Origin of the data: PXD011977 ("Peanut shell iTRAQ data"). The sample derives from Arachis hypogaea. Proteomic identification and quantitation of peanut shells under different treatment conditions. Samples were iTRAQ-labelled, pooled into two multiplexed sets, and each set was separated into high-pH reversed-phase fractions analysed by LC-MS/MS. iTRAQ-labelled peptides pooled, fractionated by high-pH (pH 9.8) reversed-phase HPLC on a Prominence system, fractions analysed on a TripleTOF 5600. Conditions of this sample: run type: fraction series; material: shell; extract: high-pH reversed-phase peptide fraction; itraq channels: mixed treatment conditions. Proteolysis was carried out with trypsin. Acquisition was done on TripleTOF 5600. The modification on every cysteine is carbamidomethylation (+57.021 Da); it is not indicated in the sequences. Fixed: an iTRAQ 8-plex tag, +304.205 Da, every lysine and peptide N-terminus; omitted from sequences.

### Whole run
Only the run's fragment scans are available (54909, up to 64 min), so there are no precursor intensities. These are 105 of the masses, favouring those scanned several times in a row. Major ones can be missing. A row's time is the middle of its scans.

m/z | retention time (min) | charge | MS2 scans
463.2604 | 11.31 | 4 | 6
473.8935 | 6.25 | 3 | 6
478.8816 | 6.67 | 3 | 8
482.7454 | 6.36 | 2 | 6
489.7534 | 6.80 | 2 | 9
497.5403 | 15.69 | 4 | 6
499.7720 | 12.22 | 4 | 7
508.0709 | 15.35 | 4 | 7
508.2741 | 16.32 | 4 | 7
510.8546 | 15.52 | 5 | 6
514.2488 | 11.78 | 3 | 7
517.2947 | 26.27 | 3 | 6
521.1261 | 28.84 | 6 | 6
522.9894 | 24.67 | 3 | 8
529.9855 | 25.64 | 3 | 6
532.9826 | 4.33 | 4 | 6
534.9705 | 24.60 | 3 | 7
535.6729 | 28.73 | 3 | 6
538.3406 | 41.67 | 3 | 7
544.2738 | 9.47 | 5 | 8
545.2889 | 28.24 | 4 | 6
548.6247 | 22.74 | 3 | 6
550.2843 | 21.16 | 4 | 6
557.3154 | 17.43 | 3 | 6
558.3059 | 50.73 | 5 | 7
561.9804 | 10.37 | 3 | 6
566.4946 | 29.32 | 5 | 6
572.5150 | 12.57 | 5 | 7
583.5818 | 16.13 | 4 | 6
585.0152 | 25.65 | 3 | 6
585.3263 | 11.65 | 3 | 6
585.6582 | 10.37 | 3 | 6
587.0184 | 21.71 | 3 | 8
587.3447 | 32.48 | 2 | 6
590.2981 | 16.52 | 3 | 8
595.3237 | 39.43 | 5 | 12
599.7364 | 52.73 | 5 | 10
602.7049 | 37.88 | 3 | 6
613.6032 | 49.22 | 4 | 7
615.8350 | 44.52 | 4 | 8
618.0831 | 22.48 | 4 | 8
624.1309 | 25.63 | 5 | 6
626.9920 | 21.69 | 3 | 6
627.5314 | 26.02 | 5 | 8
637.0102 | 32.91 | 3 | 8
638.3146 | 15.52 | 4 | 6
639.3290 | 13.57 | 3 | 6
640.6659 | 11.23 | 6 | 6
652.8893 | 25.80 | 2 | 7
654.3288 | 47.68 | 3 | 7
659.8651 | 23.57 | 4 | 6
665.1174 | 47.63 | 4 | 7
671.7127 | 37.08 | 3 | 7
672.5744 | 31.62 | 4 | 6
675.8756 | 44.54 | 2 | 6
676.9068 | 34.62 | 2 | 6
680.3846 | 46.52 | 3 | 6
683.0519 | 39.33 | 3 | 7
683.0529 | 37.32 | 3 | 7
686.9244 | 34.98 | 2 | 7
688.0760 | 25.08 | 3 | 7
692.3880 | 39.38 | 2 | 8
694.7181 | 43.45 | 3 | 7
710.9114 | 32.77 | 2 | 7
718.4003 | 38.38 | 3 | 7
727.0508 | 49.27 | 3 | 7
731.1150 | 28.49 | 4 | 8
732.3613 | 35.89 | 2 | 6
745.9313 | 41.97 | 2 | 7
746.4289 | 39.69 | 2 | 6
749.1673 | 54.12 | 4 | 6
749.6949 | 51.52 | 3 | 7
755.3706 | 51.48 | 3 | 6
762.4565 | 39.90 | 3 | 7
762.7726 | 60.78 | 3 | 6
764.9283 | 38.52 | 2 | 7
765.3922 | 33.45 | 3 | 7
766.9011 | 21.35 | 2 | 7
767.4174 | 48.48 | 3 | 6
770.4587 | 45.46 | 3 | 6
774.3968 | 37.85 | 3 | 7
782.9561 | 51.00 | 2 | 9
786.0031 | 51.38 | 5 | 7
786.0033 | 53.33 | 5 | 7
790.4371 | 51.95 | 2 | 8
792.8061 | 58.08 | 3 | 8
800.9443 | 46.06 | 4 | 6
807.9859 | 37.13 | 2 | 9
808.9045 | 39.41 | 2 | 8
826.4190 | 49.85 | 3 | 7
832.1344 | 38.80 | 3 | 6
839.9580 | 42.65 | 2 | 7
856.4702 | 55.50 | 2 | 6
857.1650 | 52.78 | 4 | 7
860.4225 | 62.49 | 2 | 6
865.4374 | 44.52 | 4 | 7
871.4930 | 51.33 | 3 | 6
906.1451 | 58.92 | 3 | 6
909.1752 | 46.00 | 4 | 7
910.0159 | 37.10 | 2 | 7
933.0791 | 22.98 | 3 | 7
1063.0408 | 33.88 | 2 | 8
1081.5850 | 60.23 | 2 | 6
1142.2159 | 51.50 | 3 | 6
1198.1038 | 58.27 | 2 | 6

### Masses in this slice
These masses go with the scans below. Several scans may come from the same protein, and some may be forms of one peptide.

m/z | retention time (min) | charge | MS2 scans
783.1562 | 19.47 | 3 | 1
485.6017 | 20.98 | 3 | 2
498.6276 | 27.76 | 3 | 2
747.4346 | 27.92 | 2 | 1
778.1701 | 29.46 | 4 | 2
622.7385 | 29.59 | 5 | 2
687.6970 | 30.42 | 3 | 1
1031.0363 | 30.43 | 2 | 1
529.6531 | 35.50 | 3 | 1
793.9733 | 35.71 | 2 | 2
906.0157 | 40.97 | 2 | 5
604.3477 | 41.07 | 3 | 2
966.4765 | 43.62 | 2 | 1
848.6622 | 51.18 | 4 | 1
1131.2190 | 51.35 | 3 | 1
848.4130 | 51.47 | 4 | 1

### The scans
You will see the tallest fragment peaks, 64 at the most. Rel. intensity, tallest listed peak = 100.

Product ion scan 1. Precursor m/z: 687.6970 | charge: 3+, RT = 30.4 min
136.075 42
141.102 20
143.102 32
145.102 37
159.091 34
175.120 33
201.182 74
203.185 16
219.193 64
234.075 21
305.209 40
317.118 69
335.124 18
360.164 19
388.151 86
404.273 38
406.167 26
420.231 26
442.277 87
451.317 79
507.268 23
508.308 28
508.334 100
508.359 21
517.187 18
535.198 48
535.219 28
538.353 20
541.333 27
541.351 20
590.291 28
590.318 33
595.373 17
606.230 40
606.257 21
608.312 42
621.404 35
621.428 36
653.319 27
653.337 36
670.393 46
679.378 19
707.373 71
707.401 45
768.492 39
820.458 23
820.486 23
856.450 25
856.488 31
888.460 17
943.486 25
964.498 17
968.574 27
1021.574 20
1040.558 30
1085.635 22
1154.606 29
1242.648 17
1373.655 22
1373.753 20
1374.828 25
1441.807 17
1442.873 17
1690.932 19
Matched peaks:
442.28  y4
670.39  y6
707.40  b4
608.31  b3
159.09  imm(W)
175.12  y1
590.32  b3-H2O
856.49  y7
1040.56  y9
1154.61  y11
420.23  y7-NH3 2+
943.49  y8
820.46  b5
507.27  b2
541.35  y5
Hits:
- DSTVISGGPSWEVPLGR	near certain
From: Peroxidase (Ahy_A01g004807, A0A445EX68)

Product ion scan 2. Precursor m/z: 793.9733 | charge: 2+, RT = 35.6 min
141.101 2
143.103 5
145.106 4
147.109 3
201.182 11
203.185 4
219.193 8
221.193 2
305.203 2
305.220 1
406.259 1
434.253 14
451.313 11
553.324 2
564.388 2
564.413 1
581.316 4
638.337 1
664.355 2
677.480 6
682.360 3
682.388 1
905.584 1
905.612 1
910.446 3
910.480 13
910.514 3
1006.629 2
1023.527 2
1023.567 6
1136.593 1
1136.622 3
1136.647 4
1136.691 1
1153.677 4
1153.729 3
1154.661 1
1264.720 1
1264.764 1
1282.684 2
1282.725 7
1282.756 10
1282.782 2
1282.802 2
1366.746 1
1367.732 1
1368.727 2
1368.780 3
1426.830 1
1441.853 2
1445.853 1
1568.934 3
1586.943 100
Matched peaks:
1586.94  precursor
434.25  b1
910.48  b5
451.31  y1
677.48  y3
1023.57  b6
581.32  b2
1136.65  b7
682.36  b3
1153.73  y7
664.36  b3-H2O
1006.63  y6
553.32  a2
564.41  y2
406.26  a1
905.58  y5
1136.69  y7-NH3
Hits:
- EFTLDLLK	near certain
From: Synaptotagmin (Ahy_A03g016421, A0A445E374)

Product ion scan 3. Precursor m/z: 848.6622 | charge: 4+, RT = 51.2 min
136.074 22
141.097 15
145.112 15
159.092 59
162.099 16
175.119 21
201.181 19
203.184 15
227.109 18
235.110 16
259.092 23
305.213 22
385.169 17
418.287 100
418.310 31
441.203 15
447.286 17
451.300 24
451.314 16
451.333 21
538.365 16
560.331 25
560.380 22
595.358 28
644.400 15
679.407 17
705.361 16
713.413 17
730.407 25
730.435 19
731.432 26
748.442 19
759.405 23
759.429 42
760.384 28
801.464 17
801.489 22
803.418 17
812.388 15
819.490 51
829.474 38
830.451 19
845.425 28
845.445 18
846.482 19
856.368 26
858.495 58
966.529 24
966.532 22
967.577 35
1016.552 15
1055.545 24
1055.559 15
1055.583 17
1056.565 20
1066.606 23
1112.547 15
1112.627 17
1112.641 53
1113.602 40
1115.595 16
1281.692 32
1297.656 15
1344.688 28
Matched peaks:
159.09  imm(W)
858.50  b5
759.43  b4
829.47  y5
1344.69  b10
731.43  a4
136.07  imm(Y)
305.21  tag ion
1056.57  y7 M+1
451.31  y1
644.40  b3
1297.66  y9
1055.56  y7
Hits:
- LPEDVWGGDAYAWDTLQNPESFGSK selected as M+1	toss-up
- LPEDVWGGDAYAWDTLQN[Deamidated]PESFGSK	long shot
- LPEDVWGGDAYAWDTLQ[Deamidated]NPESFGSK	long shot
A deamidated peptide is hard to tell from a heavier isotope of the unmodified one.
From: DUF8003 domain-containing protein (Ahy_A08g038685, A0A445BU34)

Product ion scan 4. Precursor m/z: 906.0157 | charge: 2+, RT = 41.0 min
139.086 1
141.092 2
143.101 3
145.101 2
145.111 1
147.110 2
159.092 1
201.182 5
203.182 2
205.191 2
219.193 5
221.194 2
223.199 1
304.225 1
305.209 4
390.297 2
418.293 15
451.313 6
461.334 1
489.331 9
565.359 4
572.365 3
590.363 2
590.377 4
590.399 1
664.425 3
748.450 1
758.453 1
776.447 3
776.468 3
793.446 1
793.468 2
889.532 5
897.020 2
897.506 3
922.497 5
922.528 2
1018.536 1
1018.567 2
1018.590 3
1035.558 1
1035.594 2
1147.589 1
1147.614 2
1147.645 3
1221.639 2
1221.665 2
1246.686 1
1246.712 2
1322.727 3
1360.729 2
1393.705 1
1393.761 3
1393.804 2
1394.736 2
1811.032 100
Matched peaks:
1811.03  precursor
418.29  b1
489.33  b2
451.31  y1
889.53  b5
565.36  y2
305.21  tag ion
590.38  b3
776.45  y4-NH3
664.43  y3
1322.73  y8
776.47  b4
572.37  b3-H2O
1147.65  b7
1018.59  b6
1393.76  y9
897.51  precursor-NH3 2+
897.02  precursor-H2O 2+
1018.57  y6-NH3
793.47  y4
1035.59  y6
1221.67  y7
390.30  a1
1360.73  b9
922.53  y5
1246.69  b8
758.45  b4-H2O
461.33  a2
159.09  imm(W)
Hits:
- LATWIEEVNK	near certain
From: glutathione transferase (Ahy_B06g082149, A0A444YMV2)

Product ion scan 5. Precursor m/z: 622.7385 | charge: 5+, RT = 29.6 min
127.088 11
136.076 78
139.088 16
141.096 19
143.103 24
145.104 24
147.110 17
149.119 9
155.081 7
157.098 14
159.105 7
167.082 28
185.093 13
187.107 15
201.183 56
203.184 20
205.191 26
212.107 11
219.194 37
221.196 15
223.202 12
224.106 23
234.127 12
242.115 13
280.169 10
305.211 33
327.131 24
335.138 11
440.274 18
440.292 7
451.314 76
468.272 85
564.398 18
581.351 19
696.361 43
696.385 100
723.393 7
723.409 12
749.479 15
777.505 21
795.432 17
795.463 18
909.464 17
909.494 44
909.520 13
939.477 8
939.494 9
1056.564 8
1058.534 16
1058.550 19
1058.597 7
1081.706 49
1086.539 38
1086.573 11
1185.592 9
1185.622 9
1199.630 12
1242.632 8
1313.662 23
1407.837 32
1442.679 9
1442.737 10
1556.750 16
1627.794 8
Matched peaks:
696.39  b3
468.27  b1
136.08  imm(Y)
451.31  y1
1081.71  y4
909.49  b5
305.21  tag ion
1407.84  y7
327.13  internal-PND
581.35  b2
440.27  a1
795.46  b4
242.12  internal-GPS
1185.62  b7
1056.56  b6
1242.63  b8
Hits:
- YIDVNFEGPSLYPNDPTKK	near certain
From: glutathione transferase (Ahy_B06g082149, A0A444YMV2)

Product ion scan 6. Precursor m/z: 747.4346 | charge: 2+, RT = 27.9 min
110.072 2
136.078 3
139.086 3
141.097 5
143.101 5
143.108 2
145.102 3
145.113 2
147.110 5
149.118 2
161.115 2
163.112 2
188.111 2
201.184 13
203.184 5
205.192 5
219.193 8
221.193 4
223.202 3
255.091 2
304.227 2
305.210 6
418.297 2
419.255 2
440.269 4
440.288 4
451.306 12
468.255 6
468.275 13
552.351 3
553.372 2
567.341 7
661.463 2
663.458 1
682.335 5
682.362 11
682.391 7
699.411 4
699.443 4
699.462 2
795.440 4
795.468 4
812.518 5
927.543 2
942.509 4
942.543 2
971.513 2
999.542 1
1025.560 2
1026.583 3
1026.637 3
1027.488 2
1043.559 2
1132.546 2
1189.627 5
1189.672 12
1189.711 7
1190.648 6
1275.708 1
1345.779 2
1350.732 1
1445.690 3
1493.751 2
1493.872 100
Matched peaks:
1493.87  precursor
468.28  b1
682.36  b3
567.34  b2
305.21  tag ion
812.52  y4
440.29  a1
699.44  y3
942.51  b5
795.47  b4
136.08  imm(Y)
927.54  y5
1043.56  b6
1025.56  b6-H2O
Hits:
- YVDIFTK	near certain
From: glutathione transferase (Ahy_B06g082149, A0A444YMV2)

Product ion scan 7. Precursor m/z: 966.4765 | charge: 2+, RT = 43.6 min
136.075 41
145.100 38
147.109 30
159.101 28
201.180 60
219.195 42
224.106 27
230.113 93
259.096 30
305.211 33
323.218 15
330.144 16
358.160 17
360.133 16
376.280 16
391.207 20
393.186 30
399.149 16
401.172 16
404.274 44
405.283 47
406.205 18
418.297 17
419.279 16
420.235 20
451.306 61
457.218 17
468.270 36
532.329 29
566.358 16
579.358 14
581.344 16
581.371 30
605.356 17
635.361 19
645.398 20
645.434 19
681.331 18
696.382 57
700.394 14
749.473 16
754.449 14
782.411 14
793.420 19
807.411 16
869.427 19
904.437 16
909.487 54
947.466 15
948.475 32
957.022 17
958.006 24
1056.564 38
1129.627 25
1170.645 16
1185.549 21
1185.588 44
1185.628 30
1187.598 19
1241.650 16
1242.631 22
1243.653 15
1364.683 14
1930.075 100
Against scan 5, the neutral mass is about 1177.72 Da lighter. The peaks in common include that scan's b1, b3, b5, b6, b7 and b8. Shifted by that mass: that scan's y7 to 230.11 (y2 here).
Matched peaks:
230.11  y2
696.38  b3
909.49  b5
136.08  imm(Y)
1056.56  b6
468.27  b1
305.21  tag ion
1185.63  b7
581.37  b2
1242.63  b8
Hits:
- YIDVNFEGPSLYPN	near certain
From: glutathione transferase (Ahy_B06g082149, A0A444YMV2)

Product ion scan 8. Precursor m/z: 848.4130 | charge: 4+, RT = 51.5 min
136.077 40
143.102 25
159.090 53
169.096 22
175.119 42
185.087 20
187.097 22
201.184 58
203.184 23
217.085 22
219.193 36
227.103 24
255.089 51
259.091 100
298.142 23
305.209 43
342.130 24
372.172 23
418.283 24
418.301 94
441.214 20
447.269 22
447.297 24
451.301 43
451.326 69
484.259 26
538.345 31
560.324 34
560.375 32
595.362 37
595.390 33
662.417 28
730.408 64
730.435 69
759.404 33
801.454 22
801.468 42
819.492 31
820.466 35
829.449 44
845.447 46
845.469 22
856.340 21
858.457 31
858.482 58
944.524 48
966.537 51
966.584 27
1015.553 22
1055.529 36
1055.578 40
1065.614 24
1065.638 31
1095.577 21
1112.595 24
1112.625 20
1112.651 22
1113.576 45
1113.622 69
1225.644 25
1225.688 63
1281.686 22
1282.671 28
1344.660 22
Matched peaks:
418.30  b1
451.33  y1
858.48  b5
159.09  imm(W)
305.21  tag ion
136.08  imm(Y)
1055.58  y7
595.36  y3
759.40  b4
538.35  y2
342.13  internal-PED
1344.66  b10
Hits:
- LPEDVWGGDAYAWDTLQNPESFGSK	very likely
From: DUF8003 domain-containing protein (Ahy_A08g038685, A0A445BU34)

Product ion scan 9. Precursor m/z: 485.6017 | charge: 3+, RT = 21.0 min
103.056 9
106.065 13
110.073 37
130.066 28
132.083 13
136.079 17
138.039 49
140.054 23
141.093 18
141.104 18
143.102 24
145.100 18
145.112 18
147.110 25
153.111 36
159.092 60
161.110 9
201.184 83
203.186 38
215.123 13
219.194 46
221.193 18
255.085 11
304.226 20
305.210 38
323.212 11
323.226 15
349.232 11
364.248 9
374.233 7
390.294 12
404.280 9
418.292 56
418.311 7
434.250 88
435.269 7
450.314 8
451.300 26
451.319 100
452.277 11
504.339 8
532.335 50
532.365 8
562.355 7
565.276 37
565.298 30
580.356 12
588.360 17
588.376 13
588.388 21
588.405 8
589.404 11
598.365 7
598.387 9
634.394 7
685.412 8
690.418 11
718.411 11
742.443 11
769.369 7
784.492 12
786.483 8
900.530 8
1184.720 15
Matched peaks:
451.32  y1
434.25  b1
305.21  tag ion
565.30  b2
742.44  y4
598.39  y2
685.41  y3
Hits:
- EMFGSFK selected as M+1	near certain
From: glutathione transferase (Ahy_B06g082149, A0A444YMV2)

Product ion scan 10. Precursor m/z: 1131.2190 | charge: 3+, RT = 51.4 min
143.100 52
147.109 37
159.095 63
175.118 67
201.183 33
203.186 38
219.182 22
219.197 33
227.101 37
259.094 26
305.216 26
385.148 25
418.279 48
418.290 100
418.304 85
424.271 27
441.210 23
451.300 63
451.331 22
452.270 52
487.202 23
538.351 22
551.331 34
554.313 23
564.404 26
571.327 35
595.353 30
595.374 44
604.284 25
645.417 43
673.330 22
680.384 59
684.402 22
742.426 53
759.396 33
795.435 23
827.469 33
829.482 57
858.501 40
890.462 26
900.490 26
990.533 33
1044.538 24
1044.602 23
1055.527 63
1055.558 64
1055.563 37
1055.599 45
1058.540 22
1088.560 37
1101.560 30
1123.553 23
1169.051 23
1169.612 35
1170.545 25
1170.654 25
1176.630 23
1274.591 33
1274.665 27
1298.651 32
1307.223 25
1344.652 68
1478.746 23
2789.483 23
Compared with scan 8, the neutral mass is about 1.01 Da heavier. Recurring here: scan 8's b1, b5, b10, y2, y3 and y7.
Matched peaks:
418.29  b1
1344.65  b10
829.48  y5
742.43  y4
595.37  y3
858.50  b5
1055.56  y7
1169.61  y8
1298.65  y9
538.35  y2
Hits:
- LPEDVWGGDAYAWDTLQ[Deamidated]NPESFGSK	toss-up
- LPEDVWGGDAYAWDTLQNPESFGSK selected as M+1	long shot
- LPEDVWGGDAYAWDTLQN[Deamidated]PESFGSK	long shot
A deamidated peptide is hard to tell from a heavier isotope of the unmodified one.
From: DUF8003 domain-containing protein (Ahy_A08g038685, A0A445BU34)

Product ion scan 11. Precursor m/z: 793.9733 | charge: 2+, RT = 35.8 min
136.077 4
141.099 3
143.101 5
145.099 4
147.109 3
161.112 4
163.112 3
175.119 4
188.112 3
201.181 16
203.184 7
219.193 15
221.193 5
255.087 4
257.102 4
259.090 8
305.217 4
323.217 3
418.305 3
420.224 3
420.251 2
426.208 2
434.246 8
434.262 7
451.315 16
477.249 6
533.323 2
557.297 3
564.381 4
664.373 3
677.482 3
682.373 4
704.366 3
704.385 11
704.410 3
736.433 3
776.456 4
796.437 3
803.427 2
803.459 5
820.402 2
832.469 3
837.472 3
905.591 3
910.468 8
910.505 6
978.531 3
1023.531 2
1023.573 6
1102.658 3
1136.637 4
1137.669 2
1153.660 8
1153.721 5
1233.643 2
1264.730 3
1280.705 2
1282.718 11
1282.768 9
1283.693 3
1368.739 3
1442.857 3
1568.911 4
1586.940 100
Same precursor as scan 2 and at about the same time. Shared peaks include that scan's b3, b5, b6, b7, y1, y3, y5 and y7.
Matched peaks:
451.32  y1
910.47  b5
434.26  b1
1023.57  b6
1153.72  y7
1136.64  b7
682.37  b3
905.59  y5
664.37  b3-H2O
677.48  y3
Hits:
- EFTLDLLK	very likely
From: Synaptotagmin (Ahy_A03g016421, A0A445E374)

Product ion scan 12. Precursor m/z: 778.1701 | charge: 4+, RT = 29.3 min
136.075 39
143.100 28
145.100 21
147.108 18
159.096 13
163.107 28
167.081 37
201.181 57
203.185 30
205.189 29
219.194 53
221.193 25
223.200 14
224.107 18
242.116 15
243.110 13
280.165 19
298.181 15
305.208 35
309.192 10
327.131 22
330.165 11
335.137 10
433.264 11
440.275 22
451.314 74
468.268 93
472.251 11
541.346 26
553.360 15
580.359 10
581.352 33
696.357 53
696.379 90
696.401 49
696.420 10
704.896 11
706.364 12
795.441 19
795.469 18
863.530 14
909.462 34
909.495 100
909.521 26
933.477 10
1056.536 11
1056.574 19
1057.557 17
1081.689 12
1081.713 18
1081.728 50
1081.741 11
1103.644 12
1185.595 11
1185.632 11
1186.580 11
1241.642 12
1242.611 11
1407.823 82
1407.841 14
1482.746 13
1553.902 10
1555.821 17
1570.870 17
The same neutral mass as scan 5, in a different charge state and at about the same time. The peaks in common include scan 5's b3, b4, b5, b6, b8, y1, y4 and y7.
Matched peaks:
909.50  b5
468.27  b1
696.38  b3
451.31  y1
136.08  imm(Y)
305.21  tag ion
581.35  b2
440.28  a1
1056.57  b6
1081.71  y4
795.47  b4
1570.87  y8
553.36  a2
1407.84  y7
1185.60  b7
1242.61  b8
1553.90  y8-NH3
Hits:
- YIDVNFEGPSLYPNDPTKK	near certain
From: glutathione transferase (Ahy_B06g082149, A0A444YMV2)

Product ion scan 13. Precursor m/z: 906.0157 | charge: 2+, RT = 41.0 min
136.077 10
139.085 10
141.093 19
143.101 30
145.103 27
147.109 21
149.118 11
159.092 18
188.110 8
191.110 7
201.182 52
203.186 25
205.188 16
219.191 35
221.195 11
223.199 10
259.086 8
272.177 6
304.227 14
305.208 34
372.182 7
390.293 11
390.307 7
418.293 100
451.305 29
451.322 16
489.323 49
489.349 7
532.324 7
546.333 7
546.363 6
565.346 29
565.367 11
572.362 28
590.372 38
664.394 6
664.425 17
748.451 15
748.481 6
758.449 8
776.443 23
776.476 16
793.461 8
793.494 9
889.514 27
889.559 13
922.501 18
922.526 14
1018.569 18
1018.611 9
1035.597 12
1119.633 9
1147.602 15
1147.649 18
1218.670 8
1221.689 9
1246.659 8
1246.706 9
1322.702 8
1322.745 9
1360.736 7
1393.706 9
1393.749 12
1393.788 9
The same precursor as scan 4 and at about the same time. The peaks in common include that scan's y2, y3, y4, y5, y6, y7, y8 and y9.
Matched peaks:
418.29  b1
590.37  b3
572.36  b3-H2O
776.44  y4-NH3
1018.57  b6
1147.65  b7
159.09  imm(W)
664.43  y3
776.48  b4
451.32  y1
922.53  y5
889.56  b5
1393.75  y9
1035.60  y6
565.37  y2
1246.71  b8
1221.69  y7
1322.75  y8
758.45  b4-H2O
793.46  y4
390.31  a1
1360.74  b9
Hits:
- LATWIEEVNK	near certain
From: glutathione transferase (Ahy_B06g082149, A0A444YMV2)

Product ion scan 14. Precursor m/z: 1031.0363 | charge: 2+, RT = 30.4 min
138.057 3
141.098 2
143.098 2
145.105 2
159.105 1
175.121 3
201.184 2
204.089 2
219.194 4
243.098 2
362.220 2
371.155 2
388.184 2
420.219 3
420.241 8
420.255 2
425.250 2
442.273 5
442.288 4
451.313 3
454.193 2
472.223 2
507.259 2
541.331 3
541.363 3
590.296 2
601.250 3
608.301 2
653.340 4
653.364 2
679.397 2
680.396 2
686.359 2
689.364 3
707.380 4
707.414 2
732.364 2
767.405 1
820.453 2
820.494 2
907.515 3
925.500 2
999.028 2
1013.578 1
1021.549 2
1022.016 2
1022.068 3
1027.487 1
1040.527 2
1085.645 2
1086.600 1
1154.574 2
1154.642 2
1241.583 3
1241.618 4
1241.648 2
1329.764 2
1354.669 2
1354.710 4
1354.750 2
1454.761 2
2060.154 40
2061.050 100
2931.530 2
Matched peaks:
420.24  b1
442.27  y4
1241.62  y12
707.38  b4
1354.71  y13
175.12  y1
907.52  b6
689.36  b4-H2O
1154.57  y11
1021.55  b8
653.36  y6-NH3
679.40  a4
425.25  y4-NH3
925.50  y8-H2O
Hits:
- DSTVISGGPSWEVPLGR	very likely
From: Peroxidase (Ahy_A01g004807, A0A445EX68)

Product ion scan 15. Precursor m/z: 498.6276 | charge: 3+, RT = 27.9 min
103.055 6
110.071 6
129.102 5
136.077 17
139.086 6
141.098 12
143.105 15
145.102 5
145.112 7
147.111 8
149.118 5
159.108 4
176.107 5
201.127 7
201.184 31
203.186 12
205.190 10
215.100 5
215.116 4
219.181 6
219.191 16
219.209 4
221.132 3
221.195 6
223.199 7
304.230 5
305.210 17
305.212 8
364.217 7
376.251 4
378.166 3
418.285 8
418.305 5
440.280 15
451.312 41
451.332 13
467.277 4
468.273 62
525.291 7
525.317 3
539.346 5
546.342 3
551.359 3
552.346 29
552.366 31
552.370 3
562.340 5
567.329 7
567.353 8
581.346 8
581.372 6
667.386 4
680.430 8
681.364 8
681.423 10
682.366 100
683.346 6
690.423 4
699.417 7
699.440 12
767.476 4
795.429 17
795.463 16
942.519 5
Same neutral mass as scan 6, in a different charge state and at about the same time. Recurring here: scan 6's b1, b2, b3, b4, b5 and y3.
Matched peaks:
682.37  b3
468.27  b1
451.31  y1
552.37  y2
136.08  imm(Y)
795.46  b4
440.28  a1
699.44  y3
681.42  y3-H2O
567.35  b2
305.21  tag ion
942.52  b5
539.35  a2
Hits:
- YVDIFTK	near certain
From: glutathione transferase (Ahy_B06g082149, A0A444YMV2)

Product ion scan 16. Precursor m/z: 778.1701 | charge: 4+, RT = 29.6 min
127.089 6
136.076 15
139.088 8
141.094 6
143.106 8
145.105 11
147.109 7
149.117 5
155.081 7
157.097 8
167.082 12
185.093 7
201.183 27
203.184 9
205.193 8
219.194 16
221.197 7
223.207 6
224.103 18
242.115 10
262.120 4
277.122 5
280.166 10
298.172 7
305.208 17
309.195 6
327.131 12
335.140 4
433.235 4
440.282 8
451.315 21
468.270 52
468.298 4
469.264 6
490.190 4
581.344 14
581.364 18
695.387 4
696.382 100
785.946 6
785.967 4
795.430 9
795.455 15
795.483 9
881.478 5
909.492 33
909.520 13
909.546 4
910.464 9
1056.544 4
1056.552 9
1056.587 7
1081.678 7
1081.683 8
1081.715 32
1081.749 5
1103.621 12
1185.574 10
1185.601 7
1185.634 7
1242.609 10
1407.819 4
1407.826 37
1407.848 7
Same precursor as scan 12 and at about the same time. The peaks in common include that scan's b4, b5, b6, b7, b8, y1, y4 and y7.
Matched peaks:
696.38  b3
468.27  b1
909.49  b5
1081.72  y4
451.32  y1
581.36  b2
305.21  tag ion
795.46  b4
136.08  imm(Y)
1242.61  b8
1056.55  b6
440.28  a1
1185.60  b7
1407.85  y7
298.17  internal-PSL
155.08  internal-GP
785.95  y8 2+
881.48  y18 3+
490.19  internal-YPND
Hits:
- YIDVNFEGPSLYPNDPTKK	near certain
From: glutathione transferase (Ahy_B06g082149, A0A444YMV2)

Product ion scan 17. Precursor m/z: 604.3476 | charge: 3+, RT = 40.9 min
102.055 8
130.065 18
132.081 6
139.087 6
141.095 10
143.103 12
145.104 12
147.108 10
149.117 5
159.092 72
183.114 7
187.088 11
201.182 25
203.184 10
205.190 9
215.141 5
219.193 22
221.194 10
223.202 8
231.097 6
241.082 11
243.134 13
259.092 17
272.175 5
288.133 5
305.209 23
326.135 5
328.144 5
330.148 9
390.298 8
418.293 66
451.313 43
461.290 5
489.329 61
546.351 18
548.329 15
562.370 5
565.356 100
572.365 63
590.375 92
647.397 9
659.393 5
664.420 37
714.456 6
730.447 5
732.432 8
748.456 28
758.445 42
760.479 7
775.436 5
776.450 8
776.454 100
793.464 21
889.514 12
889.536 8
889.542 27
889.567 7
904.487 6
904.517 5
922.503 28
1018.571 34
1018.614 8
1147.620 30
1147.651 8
Same neutral mass as scan 4, at another charge and at about the same time. Recurring here: that scan's b4, b5, b6, b7, y1, y2, y3 and y4.
Matched peaks:
565.36  y2
776.45  b4
590.38  b3
159.09  imm(W)
418.29  b1
572.37  b3-H2O
489.33  b2
451.31  y1
758.45  b4-H2O
664.42  y3
1018.57  b6
1147.62  b7
922.50  y5
748.46  a4
889.54  b5
305.21  tag ion
793.46  y4
259.09  internal-EE
548.33  y2-NH3
241.08  internal-EE-H2O
647.40  y3-NH3
390.30  a1
102.06  imm(E)
904.49  y5-H2O
231.10  internal-EE-CO
288.13  internal-TW
Hits:
- LATWIEEVNK	near certain
From: glutathione transferase (Ahy_B06g082149, A0A444YMV2)

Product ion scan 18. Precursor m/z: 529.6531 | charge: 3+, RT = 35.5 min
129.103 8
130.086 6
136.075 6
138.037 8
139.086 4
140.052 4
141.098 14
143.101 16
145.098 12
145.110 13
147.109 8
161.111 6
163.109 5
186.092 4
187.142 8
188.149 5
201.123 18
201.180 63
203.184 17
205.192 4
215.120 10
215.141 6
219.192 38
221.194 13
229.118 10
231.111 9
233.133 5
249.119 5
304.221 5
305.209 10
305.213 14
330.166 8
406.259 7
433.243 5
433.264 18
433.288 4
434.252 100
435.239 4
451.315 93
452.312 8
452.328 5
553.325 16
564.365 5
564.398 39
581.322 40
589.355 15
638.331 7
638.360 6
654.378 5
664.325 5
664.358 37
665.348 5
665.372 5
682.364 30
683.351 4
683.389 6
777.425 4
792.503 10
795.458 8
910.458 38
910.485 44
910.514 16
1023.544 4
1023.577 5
The same neutral mass as scan 2, at another charge and at about the same time. Recurring here: scan 2's b1, b2, b3, b5, b6 and y1.
Matched peaks:
434.25  b1
451.32  y1
910.49  b5
581.32  b2
564.40  y2
664.36  b3-H2O
682.36  b3
201.12  internal-LD-CO
553.33  a2
305.21  tag ion
792.50  y4
229.12  internal-LD
330.17  internal-TLD
795.46  b4
406.26  a1
654.38  a3
1023.58  b6
777.43  b4-H2O
Hits:
- EFTLDLLK	near certain
From: Synaptotagmin (Ahy_A03g016421, A0A445E374)

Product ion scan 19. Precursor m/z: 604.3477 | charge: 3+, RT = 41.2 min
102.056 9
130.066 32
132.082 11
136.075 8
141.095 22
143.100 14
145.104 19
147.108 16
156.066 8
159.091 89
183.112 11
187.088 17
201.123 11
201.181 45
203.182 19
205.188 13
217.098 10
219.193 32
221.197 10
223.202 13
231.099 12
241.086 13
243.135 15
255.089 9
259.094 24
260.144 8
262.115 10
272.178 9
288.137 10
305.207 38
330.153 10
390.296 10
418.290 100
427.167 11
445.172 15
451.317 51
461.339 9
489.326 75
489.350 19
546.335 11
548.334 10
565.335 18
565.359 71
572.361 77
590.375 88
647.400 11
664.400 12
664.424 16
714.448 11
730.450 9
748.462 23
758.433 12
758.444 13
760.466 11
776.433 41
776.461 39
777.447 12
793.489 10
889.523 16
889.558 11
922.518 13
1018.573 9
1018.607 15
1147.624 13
The same precursor as scan 17 and at about the same time. The peaks in common include scan 17's b4, b5, b6, b7, y1, y2, y3 and y5.
Matched peaks:
418.29  b1
159.09  imm(W)
590.38  b3
572.36  b3-H2O
489.33  b2
565.36  y2
451.32  y1
776.43  y4-NH3
776.46  b4
259.09  internal-EE
748.46  a4
664.42  y3
243.14  internal-IE
758.44  b4-H2O
1147.62  b7
922.52  y5
647.40  y3-NH3
889.56  b5
390.30  a1
548.33  y2-NH3
461.34  a2
1018.57  b6
Hits:
- LATWIEEVNK	near certain
From: glutathione transferase (Ahy_B06g082149, A0A444YMV2)

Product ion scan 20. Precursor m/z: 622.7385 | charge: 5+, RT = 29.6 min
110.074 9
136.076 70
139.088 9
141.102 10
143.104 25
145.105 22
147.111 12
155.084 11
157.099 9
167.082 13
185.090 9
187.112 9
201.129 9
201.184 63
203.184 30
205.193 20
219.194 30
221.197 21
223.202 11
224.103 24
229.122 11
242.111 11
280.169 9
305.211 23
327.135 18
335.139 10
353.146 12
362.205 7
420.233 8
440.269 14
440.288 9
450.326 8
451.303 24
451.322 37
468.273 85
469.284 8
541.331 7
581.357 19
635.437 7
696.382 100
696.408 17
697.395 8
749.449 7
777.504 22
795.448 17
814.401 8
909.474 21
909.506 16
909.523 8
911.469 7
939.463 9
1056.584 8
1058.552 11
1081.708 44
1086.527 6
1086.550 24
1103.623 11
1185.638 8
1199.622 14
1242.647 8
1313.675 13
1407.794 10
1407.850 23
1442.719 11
Same precursor as scan 5 and at about the same time. Shared peaks include scan 5's b3, b4, b5, b6, b8, y1, y4 and y7.
Matched peaks:
696.38  b3
468.27  b1
136.08  imm(Y)
1081.71  y4
451.32  y1
224.10  internal-GPS-H2O
305.21  tag ion
1407.85  y7
581.36  b2
795.45  b4
909.51  b5
242.11  internal-GPS
440.29  a1
1242.65  b8
1056.58  b6
Hits:
- YIDVNFEGPSLYPNDPTKK	near certain
From: glutathione transferase (Ahy_B06g082149, A0A444YMV2)

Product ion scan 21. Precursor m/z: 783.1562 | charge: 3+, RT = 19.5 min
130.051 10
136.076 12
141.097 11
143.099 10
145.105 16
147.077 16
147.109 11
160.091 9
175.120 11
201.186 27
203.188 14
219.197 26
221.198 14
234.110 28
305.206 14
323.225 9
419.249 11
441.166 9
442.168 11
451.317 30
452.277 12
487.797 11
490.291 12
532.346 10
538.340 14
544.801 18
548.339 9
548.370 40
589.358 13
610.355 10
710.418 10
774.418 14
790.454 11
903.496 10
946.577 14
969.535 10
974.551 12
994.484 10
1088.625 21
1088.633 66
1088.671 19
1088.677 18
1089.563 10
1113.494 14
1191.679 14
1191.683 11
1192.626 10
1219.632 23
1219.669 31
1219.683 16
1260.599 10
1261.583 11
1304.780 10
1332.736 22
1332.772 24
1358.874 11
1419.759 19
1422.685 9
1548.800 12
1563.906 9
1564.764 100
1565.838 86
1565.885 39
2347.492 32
Matched peaks:
548.37  y2
451.32  y1
419.25  b1
1358.87  b7
532.35  b2
Hits:
- NIAKPIIAEQIPK	very likely
From: Synaptotagmin (Ahy_A03g016421, A0A445E374)

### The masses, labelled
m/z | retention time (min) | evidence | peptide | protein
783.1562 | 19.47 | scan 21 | NIAKPIIAEQIPK | Synaptotagmin (A0A445E374)
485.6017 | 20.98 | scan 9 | EMFGSFK selected as M+1 | glutathione transferase (A0A444YMV2)
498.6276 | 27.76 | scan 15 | YVDIFTK | glutathione transferase (A0A444YMV2)
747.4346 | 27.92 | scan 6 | YVDIFTK | glutathione transferase (A0A444YMV2)
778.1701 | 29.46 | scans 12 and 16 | YIDVNFEGPSLYPNDPTKK | glutathione transferase (A0A444YMV2)
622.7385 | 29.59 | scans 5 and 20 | YIDVNFEGPSLYPNDPTKK | glutathione transferase (A0A444YMV2)
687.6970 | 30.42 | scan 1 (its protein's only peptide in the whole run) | DSTVISGGPSWEVPLGR | Peroxidase (A0A445EX68) (rests on one peptide)
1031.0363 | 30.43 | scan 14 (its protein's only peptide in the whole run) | DSTVISGGPSWEVPLGR | Peroxidase (A0A445EX68) (rests on one peptide)
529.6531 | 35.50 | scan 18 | EFTLDLLK | Synaptotagmin (A0A445E374)
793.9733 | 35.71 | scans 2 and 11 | EFTLDLLK | Synaptotagmin (A0A445E374)
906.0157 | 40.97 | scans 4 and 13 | LATWIEEVNK | glutathione transferase (A0A444YMV2)
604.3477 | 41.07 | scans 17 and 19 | LATWIEEVNK | glutathione transferase (A0A444YMV2)
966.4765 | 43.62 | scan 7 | YIDVNFEGPSLYPN | glutathione transferase (A0A444YMV2)
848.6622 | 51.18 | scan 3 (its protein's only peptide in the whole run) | LPEDVWGGDAYAWDTLQNPESFGSK selected as M+1 (uncertain) | DUF8003 domain-containing protein (A0A445BU34) (rests on one peptide)
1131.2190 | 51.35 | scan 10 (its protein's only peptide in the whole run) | LPEDVWGGDAYAWDTLQ[Deamidated]NPESFGSK (uncertain) | DUF8003 domain-containing protein (A0A445BU34) (rests on one peptide)
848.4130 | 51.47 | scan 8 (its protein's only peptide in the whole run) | LPEDVWGGDAYAWDTLQNPESFGSK | DUF8003 domain-containing protein (A0A445BU34) (rests on one peptide)

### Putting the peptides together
- Scans 2, 11, 18 and 21: 2 peptides of Synaptotagmin (Ahy_A03g016421, A0A445E374). These scans cover residues 95-107 and 359-366 of its 537 residues.
- Scans 4, 5, 6, 7, 9, 12, 13, 15, 16, 17, 19 and 20: 5 peptides of glutathione transferase (Ahy_B06g082149, A0A444YMV2). These scans cover residues 98-116, 125-138 and 202-211 of its 248 residues.